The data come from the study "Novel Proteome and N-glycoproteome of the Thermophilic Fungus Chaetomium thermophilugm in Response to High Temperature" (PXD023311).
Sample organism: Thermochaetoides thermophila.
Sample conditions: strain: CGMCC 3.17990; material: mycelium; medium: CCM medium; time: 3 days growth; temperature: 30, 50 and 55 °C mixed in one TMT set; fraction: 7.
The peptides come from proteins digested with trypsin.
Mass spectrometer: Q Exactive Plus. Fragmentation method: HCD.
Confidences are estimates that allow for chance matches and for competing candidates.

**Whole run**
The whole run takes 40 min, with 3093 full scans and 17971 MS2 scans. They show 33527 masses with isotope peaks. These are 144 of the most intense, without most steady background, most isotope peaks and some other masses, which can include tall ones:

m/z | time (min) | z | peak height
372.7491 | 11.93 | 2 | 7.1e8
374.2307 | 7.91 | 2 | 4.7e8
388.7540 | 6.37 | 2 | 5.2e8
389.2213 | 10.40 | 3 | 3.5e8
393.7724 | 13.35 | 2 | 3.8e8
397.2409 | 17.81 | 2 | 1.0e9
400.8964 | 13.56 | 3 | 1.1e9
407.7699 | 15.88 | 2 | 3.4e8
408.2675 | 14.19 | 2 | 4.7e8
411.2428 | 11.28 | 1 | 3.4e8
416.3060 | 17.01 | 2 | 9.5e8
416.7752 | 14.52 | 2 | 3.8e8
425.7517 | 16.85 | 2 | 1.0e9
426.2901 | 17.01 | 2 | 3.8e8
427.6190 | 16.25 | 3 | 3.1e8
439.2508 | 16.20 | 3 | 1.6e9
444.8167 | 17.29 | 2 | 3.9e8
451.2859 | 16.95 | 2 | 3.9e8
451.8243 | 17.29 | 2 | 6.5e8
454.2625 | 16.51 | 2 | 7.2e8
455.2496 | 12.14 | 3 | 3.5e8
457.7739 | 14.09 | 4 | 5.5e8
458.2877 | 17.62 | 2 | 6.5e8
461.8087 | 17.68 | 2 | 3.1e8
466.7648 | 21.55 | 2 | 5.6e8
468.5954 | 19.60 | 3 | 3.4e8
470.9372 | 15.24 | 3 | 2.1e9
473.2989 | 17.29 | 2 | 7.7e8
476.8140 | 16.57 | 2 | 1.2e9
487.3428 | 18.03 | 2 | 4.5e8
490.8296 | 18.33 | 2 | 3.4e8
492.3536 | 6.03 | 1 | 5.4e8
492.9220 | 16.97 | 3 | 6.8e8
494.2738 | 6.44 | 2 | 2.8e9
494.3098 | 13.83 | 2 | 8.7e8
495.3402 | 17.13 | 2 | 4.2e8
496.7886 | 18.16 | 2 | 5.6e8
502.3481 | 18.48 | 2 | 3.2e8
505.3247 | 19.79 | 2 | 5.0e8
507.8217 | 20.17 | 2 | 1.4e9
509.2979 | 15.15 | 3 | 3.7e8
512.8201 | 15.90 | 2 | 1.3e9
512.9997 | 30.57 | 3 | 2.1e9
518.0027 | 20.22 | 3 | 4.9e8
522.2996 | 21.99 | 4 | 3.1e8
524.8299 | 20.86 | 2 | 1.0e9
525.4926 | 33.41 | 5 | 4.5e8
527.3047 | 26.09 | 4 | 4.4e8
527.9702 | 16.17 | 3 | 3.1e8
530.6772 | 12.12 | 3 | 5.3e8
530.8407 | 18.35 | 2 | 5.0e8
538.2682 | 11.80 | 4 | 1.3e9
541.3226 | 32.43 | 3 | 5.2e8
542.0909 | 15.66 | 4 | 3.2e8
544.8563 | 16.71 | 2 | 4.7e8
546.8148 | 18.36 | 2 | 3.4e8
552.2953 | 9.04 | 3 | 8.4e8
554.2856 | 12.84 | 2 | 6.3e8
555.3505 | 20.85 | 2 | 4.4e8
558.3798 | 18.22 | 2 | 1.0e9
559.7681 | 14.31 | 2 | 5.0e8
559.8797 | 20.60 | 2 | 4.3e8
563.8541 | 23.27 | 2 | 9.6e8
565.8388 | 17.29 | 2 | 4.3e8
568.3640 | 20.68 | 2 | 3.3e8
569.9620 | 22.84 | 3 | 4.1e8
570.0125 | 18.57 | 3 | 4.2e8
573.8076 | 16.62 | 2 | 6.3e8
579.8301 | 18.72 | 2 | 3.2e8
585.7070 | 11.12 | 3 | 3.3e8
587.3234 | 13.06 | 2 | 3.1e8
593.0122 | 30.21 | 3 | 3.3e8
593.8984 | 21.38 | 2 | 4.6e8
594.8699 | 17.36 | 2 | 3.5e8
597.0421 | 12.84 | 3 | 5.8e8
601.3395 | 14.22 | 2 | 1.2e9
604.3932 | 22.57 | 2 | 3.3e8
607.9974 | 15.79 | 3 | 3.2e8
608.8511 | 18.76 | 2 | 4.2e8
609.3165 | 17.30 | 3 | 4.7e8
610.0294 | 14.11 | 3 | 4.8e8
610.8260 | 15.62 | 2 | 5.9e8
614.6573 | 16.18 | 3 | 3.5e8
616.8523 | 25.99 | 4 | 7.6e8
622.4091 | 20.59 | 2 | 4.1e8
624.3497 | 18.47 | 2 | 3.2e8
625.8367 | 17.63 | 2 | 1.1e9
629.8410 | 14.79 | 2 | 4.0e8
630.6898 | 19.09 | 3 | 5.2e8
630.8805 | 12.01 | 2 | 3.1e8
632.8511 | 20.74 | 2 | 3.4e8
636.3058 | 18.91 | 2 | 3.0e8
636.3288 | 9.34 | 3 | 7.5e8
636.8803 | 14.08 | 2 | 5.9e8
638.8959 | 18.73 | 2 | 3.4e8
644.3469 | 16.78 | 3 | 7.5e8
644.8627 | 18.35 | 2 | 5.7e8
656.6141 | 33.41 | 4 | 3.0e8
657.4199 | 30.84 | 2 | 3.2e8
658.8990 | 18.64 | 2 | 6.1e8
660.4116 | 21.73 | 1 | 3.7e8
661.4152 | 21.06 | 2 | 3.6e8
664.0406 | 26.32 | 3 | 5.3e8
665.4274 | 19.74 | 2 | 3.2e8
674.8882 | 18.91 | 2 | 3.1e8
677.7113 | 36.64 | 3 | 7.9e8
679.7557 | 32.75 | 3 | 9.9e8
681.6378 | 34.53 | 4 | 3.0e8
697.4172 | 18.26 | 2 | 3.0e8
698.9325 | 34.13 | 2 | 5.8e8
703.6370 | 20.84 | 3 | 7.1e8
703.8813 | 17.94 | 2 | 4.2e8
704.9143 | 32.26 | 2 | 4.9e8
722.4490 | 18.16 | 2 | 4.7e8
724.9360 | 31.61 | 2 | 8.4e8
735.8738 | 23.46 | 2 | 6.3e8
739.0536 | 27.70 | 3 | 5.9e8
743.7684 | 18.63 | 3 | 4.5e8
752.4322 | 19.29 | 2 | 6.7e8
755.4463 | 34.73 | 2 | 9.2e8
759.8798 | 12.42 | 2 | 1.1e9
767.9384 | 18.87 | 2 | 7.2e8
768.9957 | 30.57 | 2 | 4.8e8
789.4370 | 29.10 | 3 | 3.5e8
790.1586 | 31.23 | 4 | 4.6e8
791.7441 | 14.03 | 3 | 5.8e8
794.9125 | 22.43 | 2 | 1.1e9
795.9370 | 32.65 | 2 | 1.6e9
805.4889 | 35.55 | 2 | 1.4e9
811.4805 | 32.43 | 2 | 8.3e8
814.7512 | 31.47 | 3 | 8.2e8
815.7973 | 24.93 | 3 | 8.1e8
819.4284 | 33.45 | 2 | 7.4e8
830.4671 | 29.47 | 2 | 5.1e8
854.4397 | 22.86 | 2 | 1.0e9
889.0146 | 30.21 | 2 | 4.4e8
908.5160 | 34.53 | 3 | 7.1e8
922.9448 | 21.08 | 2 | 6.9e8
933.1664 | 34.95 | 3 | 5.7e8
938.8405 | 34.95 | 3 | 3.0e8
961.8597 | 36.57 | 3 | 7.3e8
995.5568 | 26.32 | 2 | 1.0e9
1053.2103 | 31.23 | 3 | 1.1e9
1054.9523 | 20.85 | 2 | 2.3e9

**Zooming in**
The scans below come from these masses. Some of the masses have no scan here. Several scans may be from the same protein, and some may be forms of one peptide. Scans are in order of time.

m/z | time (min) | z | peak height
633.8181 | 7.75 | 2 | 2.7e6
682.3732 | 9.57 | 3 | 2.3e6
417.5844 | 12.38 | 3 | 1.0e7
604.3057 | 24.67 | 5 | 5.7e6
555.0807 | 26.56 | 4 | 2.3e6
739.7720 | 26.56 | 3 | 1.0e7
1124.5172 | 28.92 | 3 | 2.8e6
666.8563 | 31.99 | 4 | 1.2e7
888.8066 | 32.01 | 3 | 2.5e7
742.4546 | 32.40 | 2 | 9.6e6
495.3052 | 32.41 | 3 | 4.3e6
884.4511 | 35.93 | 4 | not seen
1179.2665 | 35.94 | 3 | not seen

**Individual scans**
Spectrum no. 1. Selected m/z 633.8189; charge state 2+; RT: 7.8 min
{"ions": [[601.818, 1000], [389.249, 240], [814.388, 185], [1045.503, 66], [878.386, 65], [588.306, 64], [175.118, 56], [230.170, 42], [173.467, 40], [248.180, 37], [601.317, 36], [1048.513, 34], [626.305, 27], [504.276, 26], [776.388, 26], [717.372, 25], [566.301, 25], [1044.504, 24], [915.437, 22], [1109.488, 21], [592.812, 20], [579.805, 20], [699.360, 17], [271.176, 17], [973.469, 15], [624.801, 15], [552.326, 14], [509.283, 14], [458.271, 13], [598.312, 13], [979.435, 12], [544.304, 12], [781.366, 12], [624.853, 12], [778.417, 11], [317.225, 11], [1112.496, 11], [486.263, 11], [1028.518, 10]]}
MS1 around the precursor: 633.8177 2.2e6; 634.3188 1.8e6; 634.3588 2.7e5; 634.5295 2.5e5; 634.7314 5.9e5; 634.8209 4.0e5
Interpreted peaks:
175.118	y1
389.249	y3
504.276	y4
776.388	y7
878.386	b7
979.435	b8
271.176	y2-NH3
486.263	y4-H2O
598.312	b5-CH4SO
699.360	b6-CH4SO
814.388	b7-CH4SO
915.437	b8-CH4SO
1028.518	b9-CH4SO
601.818	p-CH4SO++
230.170	intact tag
Likeliest peptide: (+229.16)-GGM(+15.99)GNTN(+0.98)TLR (prob. 0.99)

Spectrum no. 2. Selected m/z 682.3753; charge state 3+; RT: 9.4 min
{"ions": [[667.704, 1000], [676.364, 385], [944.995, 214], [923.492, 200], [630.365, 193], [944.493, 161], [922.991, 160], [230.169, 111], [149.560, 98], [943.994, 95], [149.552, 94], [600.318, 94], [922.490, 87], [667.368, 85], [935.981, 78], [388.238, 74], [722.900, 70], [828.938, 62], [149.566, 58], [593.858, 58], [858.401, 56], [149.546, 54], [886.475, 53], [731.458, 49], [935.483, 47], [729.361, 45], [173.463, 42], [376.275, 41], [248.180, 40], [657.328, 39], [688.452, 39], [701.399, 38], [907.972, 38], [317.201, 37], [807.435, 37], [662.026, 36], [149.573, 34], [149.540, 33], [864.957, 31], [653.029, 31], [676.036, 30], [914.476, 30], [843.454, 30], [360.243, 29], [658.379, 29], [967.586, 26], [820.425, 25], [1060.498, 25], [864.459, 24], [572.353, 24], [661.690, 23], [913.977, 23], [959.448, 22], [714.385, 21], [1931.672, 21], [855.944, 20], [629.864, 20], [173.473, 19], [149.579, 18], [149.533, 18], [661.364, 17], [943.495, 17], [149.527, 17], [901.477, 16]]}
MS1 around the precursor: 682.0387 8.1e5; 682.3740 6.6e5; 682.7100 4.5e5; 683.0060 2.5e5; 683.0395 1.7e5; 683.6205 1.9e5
Interpreted peaks: no ion series assigned
Likeliest peptide: unidentified

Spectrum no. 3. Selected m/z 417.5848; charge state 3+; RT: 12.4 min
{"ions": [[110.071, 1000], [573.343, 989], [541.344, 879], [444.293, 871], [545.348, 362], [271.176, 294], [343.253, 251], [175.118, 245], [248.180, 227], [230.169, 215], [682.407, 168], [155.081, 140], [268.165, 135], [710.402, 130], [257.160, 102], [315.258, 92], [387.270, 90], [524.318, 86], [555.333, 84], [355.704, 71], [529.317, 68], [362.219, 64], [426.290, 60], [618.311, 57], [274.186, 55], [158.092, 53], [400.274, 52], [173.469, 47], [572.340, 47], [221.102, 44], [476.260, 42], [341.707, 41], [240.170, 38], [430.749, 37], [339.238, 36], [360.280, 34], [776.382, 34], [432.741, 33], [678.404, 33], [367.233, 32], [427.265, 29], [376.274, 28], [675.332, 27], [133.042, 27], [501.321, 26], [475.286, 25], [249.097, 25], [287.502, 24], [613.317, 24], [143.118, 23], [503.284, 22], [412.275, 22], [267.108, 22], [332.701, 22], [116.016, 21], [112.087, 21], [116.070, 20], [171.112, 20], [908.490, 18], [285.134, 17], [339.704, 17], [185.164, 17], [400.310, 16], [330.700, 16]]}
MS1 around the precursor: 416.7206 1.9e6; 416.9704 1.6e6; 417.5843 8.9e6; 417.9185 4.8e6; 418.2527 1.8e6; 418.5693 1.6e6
Interpreted peaks:
175.118	y1
274.186	y2
387.270	y3
541.344	y5
271.176	y5++
678.404	y6
339.704	y6++
908.490	y8
343.253	b1
573.343	b3
710.402	b4
355.704	b4++
432.741	b6++
158.092	y1-NH3
257.160	y2-NH3
427.265	y4-NH3
524.318	y5-NH3
426.290	b2-H2O
555.333	b3-H2O
315.258	a1
545.348	a3
682.407	a4
143.118	int. GI-CO
155.081	int. PG
171.112	int. GI
249.097	int. EH-H2O
267.108	int. EH
268.165	int. PGI
367.233	int. PGIV
110.071	immonium H
112.087	immonium R-NH3
230.169	intact tag
Likeliest peptide: (+229.16)-LTEHPGIVR (prob. 0.99)

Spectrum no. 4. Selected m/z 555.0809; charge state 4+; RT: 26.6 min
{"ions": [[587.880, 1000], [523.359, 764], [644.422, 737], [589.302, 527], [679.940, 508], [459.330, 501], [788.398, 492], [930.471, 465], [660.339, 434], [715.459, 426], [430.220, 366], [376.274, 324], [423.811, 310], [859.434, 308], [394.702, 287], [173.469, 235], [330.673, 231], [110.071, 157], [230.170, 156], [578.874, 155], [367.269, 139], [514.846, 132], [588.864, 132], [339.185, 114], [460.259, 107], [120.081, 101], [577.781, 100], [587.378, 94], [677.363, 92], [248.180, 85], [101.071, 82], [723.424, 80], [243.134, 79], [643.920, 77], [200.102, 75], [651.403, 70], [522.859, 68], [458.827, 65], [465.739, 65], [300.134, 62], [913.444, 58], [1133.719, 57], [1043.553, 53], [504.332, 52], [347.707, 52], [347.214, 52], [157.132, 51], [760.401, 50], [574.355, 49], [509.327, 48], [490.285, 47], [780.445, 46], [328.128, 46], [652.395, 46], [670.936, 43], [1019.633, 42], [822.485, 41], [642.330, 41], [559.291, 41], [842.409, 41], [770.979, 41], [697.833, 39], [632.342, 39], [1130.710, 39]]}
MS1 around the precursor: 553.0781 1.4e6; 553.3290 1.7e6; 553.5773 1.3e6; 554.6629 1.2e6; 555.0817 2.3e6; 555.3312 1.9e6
Interpreted peaks:
376.274	y1
367.269	y2++
423.811	y3++
459.330	y4++
523.359	y5++
587.880	y6++
644.422	y7++
679.940	y8++
715.459	y9++
460.259	b2
589.302	b3
660.339	b4
788.398	b5
859.434	b6
930.471	b7
1043.553	b8
514.846	y5-NH3++
578.874	y6-H2O++
670.936	y8-H2O++
770.979	y10-NH3++
642.330	b4-H2O
842.409	b6-NH3
913.444	b7-NH3
632.342	a4
760.401	a5
200.102	int. AQ
243.134	int. LE
101.071	immonium Q
230.170	intact tag
Likeliest peptide: (+229.16)-TEEAQAALEQALK(+229.16)K(+229.16) (prob. 0.99)

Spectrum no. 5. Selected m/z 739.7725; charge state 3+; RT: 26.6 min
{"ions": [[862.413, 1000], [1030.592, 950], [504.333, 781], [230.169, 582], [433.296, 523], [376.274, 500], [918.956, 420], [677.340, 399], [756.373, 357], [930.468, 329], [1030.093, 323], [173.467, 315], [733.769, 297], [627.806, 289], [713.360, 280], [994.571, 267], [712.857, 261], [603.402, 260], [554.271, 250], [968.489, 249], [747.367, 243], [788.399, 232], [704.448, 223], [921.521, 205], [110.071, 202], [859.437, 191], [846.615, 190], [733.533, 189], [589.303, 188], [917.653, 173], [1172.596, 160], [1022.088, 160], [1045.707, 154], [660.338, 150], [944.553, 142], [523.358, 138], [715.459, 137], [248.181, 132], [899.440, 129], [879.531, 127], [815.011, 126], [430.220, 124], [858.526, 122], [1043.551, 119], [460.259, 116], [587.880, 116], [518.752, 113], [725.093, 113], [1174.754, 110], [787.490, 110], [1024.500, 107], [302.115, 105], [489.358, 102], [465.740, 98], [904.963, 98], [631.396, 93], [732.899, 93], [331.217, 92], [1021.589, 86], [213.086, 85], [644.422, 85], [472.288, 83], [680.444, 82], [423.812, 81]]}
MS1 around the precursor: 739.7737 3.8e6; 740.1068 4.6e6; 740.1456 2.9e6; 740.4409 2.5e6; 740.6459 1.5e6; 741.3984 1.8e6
Same neutral mass as scan 4, in a different charge state and at about the same time. Shared peaks include scan 4's b7, b8, y1, y3++, y5++, y6++, y7++ and y9++.
Interpreted peaks:
376.274	y1
733.533	y2
846.615	y3
423.812	y3++
917.653	y4
1045.707	y5
523.358	y5++
1174.754	y6
587.880	y6++
644.422	y7++
715.459	y9++
815.011	y11++
879.531	y12++
331.217	b1
460.259	b2
589.303	b3
660.338	b4
788.399	b5
859.437	b6
930.468	b7
1043.551	b8
1172.596	b9
921.521	b13++
733.769	p-H2O+++
230.169	intact tag
Likeliest peptide: (+229.16)-TEEAQAALEQALK(+229.16)K(+229.16) (prob. 0.99)

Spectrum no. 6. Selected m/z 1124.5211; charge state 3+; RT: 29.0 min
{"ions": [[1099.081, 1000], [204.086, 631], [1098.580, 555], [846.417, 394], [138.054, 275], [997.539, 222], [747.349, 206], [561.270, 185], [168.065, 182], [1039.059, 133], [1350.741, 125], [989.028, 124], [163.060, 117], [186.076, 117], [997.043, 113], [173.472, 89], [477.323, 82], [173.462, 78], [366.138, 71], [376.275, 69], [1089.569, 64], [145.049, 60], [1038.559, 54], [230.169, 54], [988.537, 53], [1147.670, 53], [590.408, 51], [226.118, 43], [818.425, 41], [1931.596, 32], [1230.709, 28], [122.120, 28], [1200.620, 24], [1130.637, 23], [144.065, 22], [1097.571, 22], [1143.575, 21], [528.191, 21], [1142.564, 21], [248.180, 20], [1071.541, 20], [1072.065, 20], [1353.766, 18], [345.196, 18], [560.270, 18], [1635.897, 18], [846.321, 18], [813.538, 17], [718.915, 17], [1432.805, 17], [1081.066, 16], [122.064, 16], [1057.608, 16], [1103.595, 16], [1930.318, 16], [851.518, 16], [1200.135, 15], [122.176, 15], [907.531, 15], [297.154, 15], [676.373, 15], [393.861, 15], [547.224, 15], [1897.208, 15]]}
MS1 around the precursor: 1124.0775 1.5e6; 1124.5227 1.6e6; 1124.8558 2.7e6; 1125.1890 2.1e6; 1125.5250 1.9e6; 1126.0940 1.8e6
Interpreted peaks:
376.275	y1
477.323	y2
590.408	y3
851.518	y5
1147.670	y8
1432.805	y10
345.196	b1
561.270	b3
747.349	b4
846.417	b5
1142.564	b8
1130.637	y8-NH3
818.425	a5
138.054	HexNAc fragment oxonium
144.065	HexNAc fragment oxonium
168.065	HexNAc-2H2O oxonium
186.076	HexNAc-H2O oxonium
204.086	HexNAc oxonium
366.138	HexHexNAc oxonium
528.191	Hex2HexNAc oxonium
997.043	Y0++
1098.580	Y1++
226.118	int. PQ
297.154	int. PQA
230.169	intact tag
997.539	Y0++ isotope
1099.081	Y1++ isotope
1143.575	b8 isotope
Likeliest peptide: (+229.16)-DTDWVPQAFN(+1378.48)LTK(+229.16) (prob. 0.90)

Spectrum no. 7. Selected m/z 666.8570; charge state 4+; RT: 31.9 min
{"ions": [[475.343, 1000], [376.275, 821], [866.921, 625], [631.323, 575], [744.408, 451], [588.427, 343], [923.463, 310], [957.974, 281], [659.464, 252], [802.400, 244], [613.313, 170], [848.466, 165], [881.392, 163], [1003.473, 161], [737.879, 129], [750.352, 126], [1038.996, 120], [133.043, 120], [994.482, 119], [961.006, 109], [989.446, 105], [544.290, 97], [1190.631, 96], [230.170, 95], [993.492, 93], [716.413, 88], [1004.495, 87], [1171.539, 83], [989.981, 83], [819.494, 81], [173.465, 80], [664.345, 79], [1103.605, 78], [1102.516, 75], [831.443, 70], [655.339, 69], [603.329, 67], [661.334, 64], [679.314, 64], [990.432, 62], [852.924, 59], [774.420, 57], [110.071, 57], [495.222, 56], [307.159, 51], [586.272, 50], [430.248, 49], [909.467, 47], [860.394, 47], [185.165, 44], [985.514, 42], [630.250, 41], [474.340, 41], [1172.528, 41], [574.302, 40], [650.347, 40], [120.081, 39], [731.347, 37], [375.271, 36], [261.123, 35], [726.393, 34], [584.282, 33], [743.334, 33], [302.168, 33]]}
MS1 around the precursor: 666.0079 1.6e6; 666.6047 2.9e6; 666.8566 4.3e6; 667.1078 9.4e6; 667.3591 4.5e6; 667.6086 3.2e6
Interpreted peaks:
376.275	y1
475.343	y2
588.427	y3
659.464	y4
819.494	y5
961.006	y14++
430.248	b2
544.290	b3
631.323	b4
744.408	b5
1190.631	b9
664.345	b10++
737.879	b11++
802.400	b12++
866.921	b13++
923.463	b14++
1003.473	b15++
1038.996	b16++
613.313	b4-H2O
726.393	b5-H2O
655.339	b10-H2O++
994.482	b15-H2O++
603.329	a4
716.413	a5
261.123	int. PY
584.282	int. PYVSH
731.347	int. PYVSHF
110.071	immonium H
120.081	immonium F
133.043	immonium C(cam)
230.170	intact tag
Likeliest peptide: (+229.16)-AENSIPYVSHFEELC(+57.02)ALVK(+229.16) (prob. 0.99)

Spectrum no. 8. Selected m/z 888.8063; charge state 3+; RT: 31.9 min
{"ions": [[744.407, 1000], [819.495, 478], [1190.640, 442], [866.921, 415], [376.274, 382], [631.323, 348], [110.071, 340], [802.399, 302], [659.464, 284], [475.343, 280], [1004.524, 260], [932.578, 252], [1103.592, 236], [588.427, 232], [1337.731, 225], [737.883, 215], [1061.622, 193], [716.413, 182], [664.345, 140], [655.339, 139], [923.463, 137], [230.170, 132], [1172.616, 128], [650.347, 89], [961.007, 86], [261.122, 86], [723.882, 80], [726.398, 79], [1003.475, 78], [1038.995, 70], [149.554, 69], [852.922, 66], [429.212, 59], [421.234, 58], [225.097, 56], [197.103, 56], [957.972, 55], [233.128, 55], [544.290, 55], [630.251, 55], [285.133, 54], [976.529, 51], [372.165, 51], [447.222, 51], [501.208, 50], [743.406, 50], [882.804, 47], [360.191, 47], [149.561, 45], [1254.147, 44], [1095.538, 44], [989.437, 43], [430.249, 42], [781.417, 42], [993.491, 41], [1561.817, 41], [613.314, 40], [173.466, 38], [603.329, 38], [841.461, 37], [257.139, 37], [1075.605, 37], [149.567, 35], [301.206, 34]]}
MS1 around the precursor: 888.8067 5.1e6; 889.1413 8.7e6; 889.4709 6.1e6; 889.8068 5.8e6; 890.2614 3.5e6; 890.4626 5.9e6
Same neutral mass as scan 7, at another charge and at about the same time. Shared peaks include scan 7's b15++, b16++, y1, y2, y3, y4, y5 and y14++.
Interpreted peaks:
376.274	y1
475.343	y2
588.427	y3
659.464	y4
819.495	y5
932.578	y6
1061.622	y7
1337.731	y9
1561.817	y11
781.417	y11++
961.007	y14++
301.206	b1
430.249	b2
544.290	b3
631.323	b4
744.407	b5
841.461	b6
1004.524	b7
1103.592	b8
664.345	b10++
737.883	b11++
802.399	b12++
866.921	b13++
923.463	b14++
1003.475	b15++
1038.995	b16++
1095.538	b17++
613.314	b4-H2O
726.398	b5-H2O
1172.616	b9-H2O
655.339	b10-H2O++
603.329	a4
716.413	a5
976.529	a7
882.804	p-H2O+++
197.103	int. SH-CO
225.097	int. SH
233.128	int. PY-CO
257.139	int. HF-CO
261.122	int. PY
285.133	int. HF
360.191	int. PYV
372.165	int. SHF
447.222	int. PYVS
501.208	int. SHFE
110.071	immonium H
230.170	intact tag
Likeliest peptide: (+229.16)-AENSIPYVSHFEELC(+57.02)ALVK(+229.16) (prob. 0.99)

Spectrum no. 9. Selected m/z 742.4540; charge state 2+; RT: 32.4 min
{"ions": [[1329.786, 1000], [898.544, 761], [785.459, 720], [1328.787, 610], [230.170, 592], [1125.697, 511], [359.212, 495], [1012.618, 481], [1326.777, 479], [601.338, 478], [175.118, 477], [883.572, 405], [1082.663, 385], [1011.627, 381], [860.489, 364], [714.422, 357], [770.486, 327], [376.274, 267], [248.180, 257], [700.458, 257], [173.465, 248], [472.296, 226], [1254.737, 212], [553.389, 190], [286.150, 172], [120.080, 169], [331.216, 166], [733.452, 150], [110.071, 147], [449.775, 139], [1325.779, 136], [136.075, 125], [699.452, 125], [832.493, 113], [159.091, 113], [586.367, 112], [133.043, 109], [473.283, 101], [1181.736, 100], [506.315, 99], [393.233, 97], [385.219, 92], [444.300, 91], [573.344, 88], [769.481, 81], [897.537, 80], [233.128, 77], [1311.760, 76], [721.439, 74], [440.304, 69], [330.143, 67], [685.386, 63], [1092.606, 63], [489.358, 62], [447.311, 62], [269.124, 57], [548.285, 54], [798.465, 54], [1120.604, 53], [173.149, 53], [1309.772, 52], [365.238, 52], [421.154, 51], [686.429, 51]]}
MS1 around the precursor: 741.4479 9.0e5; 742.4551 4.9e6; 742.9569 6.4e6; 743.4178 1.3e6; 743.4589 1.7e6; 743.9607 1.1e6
Interpreted peaks:
175.118	y1
473.283	y4
586.367	y5
699.452	y6
770.486	y7
883.572	y8
1012.618	y9
1125.697	y10
359.212	b1
472.296	b2
601.338	b3
714.422	b4
785.459	b5
898.544	b6
1011.627	b7
1082.663	b8
1181.736	b9
286.150	y2-NH3
385.219	y3-NH3
331.216	a1
444.300	a2
573.344	a3
686.429	a4
733.452	p-H2O++
230.170	intact tag
Likeliest peptide: (+229.16)-ELEIALLAVQR (prob. 0.99)

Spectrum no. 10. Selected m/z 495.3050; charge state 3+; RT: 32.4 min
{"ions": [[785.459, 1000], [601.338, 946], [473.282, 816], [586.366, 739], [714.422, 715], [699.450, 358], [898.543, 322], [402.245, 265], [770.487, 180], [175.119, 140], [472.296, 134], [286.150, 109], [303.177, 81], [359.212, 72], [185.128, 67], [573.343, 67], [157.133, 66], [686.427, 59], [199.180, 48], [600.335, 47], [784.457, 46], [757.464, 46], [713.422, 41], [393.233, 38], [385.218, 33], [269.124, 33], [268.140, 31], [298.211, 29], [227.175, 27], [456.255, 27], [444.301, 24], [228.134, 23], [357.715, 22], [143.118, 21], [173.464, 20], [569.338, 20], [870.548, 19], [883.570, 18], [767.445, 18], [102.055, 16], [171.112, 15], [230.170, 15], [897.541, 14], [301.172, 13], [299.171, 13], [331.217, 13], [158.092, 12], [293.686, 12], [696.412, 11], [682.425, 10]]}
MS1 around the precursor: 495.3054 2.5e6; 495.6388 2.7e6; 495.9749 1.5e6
Same neutral mass as scan 9, in a different charge state and at about the same time. Recurring here: scan 9's b5, b6, y1, y4, y5, y6, y7 and y8.
Interpreted peaks:
175.119	y1
303.177	y2
402.245	y3
473.282	y4
586.366	y5
293.686	y5++
699.450	y6
770.487	y7
883.570	y8
359.212	b1
472.296	b2
601.338	b3
714.422	b4
785.459	b5
898.543	b6
158.092	y1-NH3
286.150	y2-NH3
385.218	y3-NH3
456.255	y4-NH3
569.338	y5-NH3
682.425	y6-NH3
696.412	b4-H2O
767.445	b5-H2O
331.217	a1
444.301	a2
573.343	a3
686.427	a4
757.464	a5
870.548	a6
143.118	int. AV-CO
157.133	int. IA-CO
171.112	int. AV
185.128	int. IA
199.180	int. LL-CO
227.175	int. LL
228.134	int. VQ
298.211	int. IAL
299.171	int. AVQ
102.055	immonium E
230.170	intact tag
Likeliest peptide: (+229.16)-ELEIALLAVQR (prob. 0.99)

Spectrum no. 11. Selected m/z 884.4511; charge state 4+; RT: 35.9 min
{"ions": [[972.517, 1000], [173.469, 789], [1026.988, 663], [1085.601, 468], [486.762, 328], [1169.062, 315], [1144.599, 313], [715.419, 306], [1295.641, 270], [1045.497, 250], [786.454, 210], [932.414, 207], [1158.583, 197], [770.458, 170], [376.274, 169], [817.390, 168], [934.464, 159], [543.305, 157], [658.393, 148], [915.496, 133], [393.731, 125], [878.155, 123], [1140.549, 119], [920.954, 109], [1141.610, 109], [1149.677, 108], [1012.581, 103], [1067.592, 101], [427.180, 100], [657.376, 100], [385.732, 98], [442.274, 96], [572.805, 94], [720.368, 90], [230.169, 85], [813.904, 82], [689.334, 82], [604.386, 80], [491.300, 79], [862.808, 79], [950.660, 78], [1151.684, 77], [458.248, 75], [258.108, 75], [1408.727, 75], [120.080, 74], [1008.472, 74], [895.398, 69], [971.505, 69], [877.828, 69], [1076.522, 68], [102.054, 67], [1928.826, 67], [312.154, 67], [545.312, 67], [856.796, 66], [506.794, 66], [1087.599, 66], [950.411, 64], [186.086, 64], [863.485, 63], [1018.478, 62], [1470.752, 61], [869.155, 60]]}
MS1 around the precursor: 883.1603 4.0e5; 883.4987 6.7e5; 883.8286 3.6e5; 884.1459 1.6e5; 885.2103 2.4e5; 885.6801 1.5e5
Interpreted peaks:
689.334	y7
817.390	y8
932.414	y9
1045.497	y10
1158.583	y11
1295.641	y12
1408.727	y13
813.904	y15++
920.954	y17++
1026.988	y19++
1076.522	y20++
1140.549	y22++
1169.062	y23++
545.312	b3
658.393	b4
715.419	b5
786.454	b6
915.496	b7
972.517	b8
1085.601	b9
1018.478	y19-NH3++
1067.592	b9-H2O
186.086	int. QG
258.108	int. GAE
312.154	int. VPD
427.180	int. PDVD
102.054	immonium E
230.169	intact tag
Likeliest peptide: (+229.16)-LSDIGAEGLLGGAVPDVDSMLHLLDQGQSQGGR (prob. 0.99)

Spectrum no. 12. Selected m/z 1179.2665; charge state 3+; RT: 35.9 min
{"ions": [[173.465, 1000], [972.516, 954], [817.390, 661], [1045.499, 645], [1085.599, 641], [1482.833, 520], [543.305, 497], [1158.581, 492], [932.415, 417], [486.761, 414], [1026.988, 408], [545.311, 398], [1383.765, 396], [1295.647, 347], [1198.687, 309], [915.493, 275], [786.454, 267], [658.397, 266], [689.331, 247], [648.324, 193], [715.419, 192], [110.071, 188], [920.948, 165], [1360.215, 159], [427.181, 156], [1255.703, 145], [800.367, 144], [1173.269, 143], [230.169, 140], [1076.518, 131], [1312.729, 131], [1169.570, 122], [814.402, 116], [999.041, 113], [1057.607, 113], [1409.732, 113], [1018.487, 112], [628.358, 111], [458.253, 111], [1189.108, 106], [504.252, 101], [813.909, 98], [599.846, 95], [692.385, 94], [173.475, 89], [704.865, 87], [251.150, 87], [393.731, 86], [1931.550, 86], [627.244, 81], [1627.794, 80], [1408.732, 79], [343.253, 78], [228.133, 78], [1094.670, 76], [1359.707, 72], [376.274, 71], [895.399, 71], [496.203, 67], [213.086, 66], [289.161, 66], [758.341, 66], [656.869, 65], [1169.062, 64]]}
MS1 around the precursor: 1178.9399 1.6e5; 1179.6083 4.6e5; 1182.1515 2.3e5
Interpreted peaks:
289.161	y3
504.252	y5
689.331	y7
817.390	y8
932.415	y9
1045.499	y10
1158.581	y11
1295.647	y12
648.324	y12++
1408.732	y13
704.865	y13++
813.909	y15++
920.948	y17++
1026.988	y19++
1076.518	y20++
1169.062	y23++
343.253	b1
545.311	b3
658.397	b4
715.419	b5
786.454	b6
915.493	b7
972.516	b8
1085.599	b9
1198.687	b10
1255.703	b11
1312.729	b12
1383.765	b13
1482.833	b14
1189.108	b22++
1359.707	b25++
800.367	y8-NH3
1057.607	a9
1173.269	p-NH3+++
213.086	int. PD
228.133	int. LGG
251.150	int. LH
427.181	int. PDVD
110.071	immonium H
230.169	intact tag
1169.570	y23++ isotope
1360.215	b25++ isotope
1409.732	y13 isotope
Likeliest peptide: (+229.16)-LSDIGAEGLLGGAVPDVDSMLHLLDQGQSQGGR picked at isotope +1 (prob. 0.99)

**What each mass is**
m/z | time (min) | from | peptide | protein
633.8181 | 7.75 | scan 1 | (+229.16)-GGM(+15.99)GNTN(+0.98)TLR | Pyruvate kinase (G0S2N6)
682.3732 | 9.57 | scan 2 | unknown | -
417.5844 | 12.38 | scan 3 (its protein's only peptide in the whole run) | (+229.16)-LTEHPGIVR | non-specific serine/threonine protein kinase (G0RYN4) (rests on one peptide)
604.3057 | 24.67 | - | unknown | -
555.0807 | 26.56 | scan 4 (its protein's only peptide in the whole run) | (+229.16)-TEEAQAALEQALK(+229.16)K(+229.16) | Coatomer subunit epsilon (G0SDN9) (rests on one peptide)
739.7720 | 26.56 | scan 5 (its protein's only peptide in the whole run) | (+229.16)-TEEAQAALEQALK(+229.16)K(+229.16) | Coatomer subunit epsilon (G0SDN9) (rests on one peptide)
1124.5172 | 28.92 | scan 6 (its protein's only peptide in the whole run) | (+229.16)-DTDWVPQAFN(+1378.48)LTK(+229.16) | GH16 domain-containing protein (G0S4P0) (rests on one peptide)
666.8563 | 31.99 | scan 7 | (+229.16)-AENSIPYVSHFEELC(+57.02)ALVK(+229.16) | Pyruvate kinase (G0S2N6)
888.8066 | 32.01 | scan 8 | (+229.16)-AENSIPYVSHFEELC(+57.02)ALVK(+229.16) | Pyruvate kinase (G0S2N6)
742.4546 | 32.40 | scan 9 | (+229.16)-ELEIALLAVQR | 3'(2'),5'-bisphosphate nucleotidase (G0S8U6)
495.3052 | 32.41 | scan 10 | (+229.16)-ELEIALLAVQR | 3'(2'),5'-bisphosphate nucleotidase (G0S8U6)
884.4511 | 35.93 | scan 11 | (+229.16)-LSDIGAEGLLGGAVPDVDSMLHLLDQGQSQGGR | 3'(2'),5'-bisphosphate nucleotidase (G0S8U6)
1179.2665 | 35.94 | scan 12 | (+229.16)-LSDIGAEGLLGGAVPDVDSMLHLLDQGQSQGGR picked at isotope +1 | 3'(2'),5'-bisphosphate nucleotidase (G0S8U6)

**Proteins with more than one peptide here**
- Scans 1, 7 and 8: 2 peptides of Pyruvate kinase (CTHT_0017880, G0S2N6, Chaetomium thermophilum). These scans cover residues 368-386 and 504-513 of its 528 residues.
- Scans 9, 10, 11 and 12: 2 peptides of 3'(2'),5'-bisphosphate nucleotidase (CTHT_0043470, G0S8U6, Chaetomium thermophilum). These scans cover residues 8-18 and 97-129 of its 358 residues.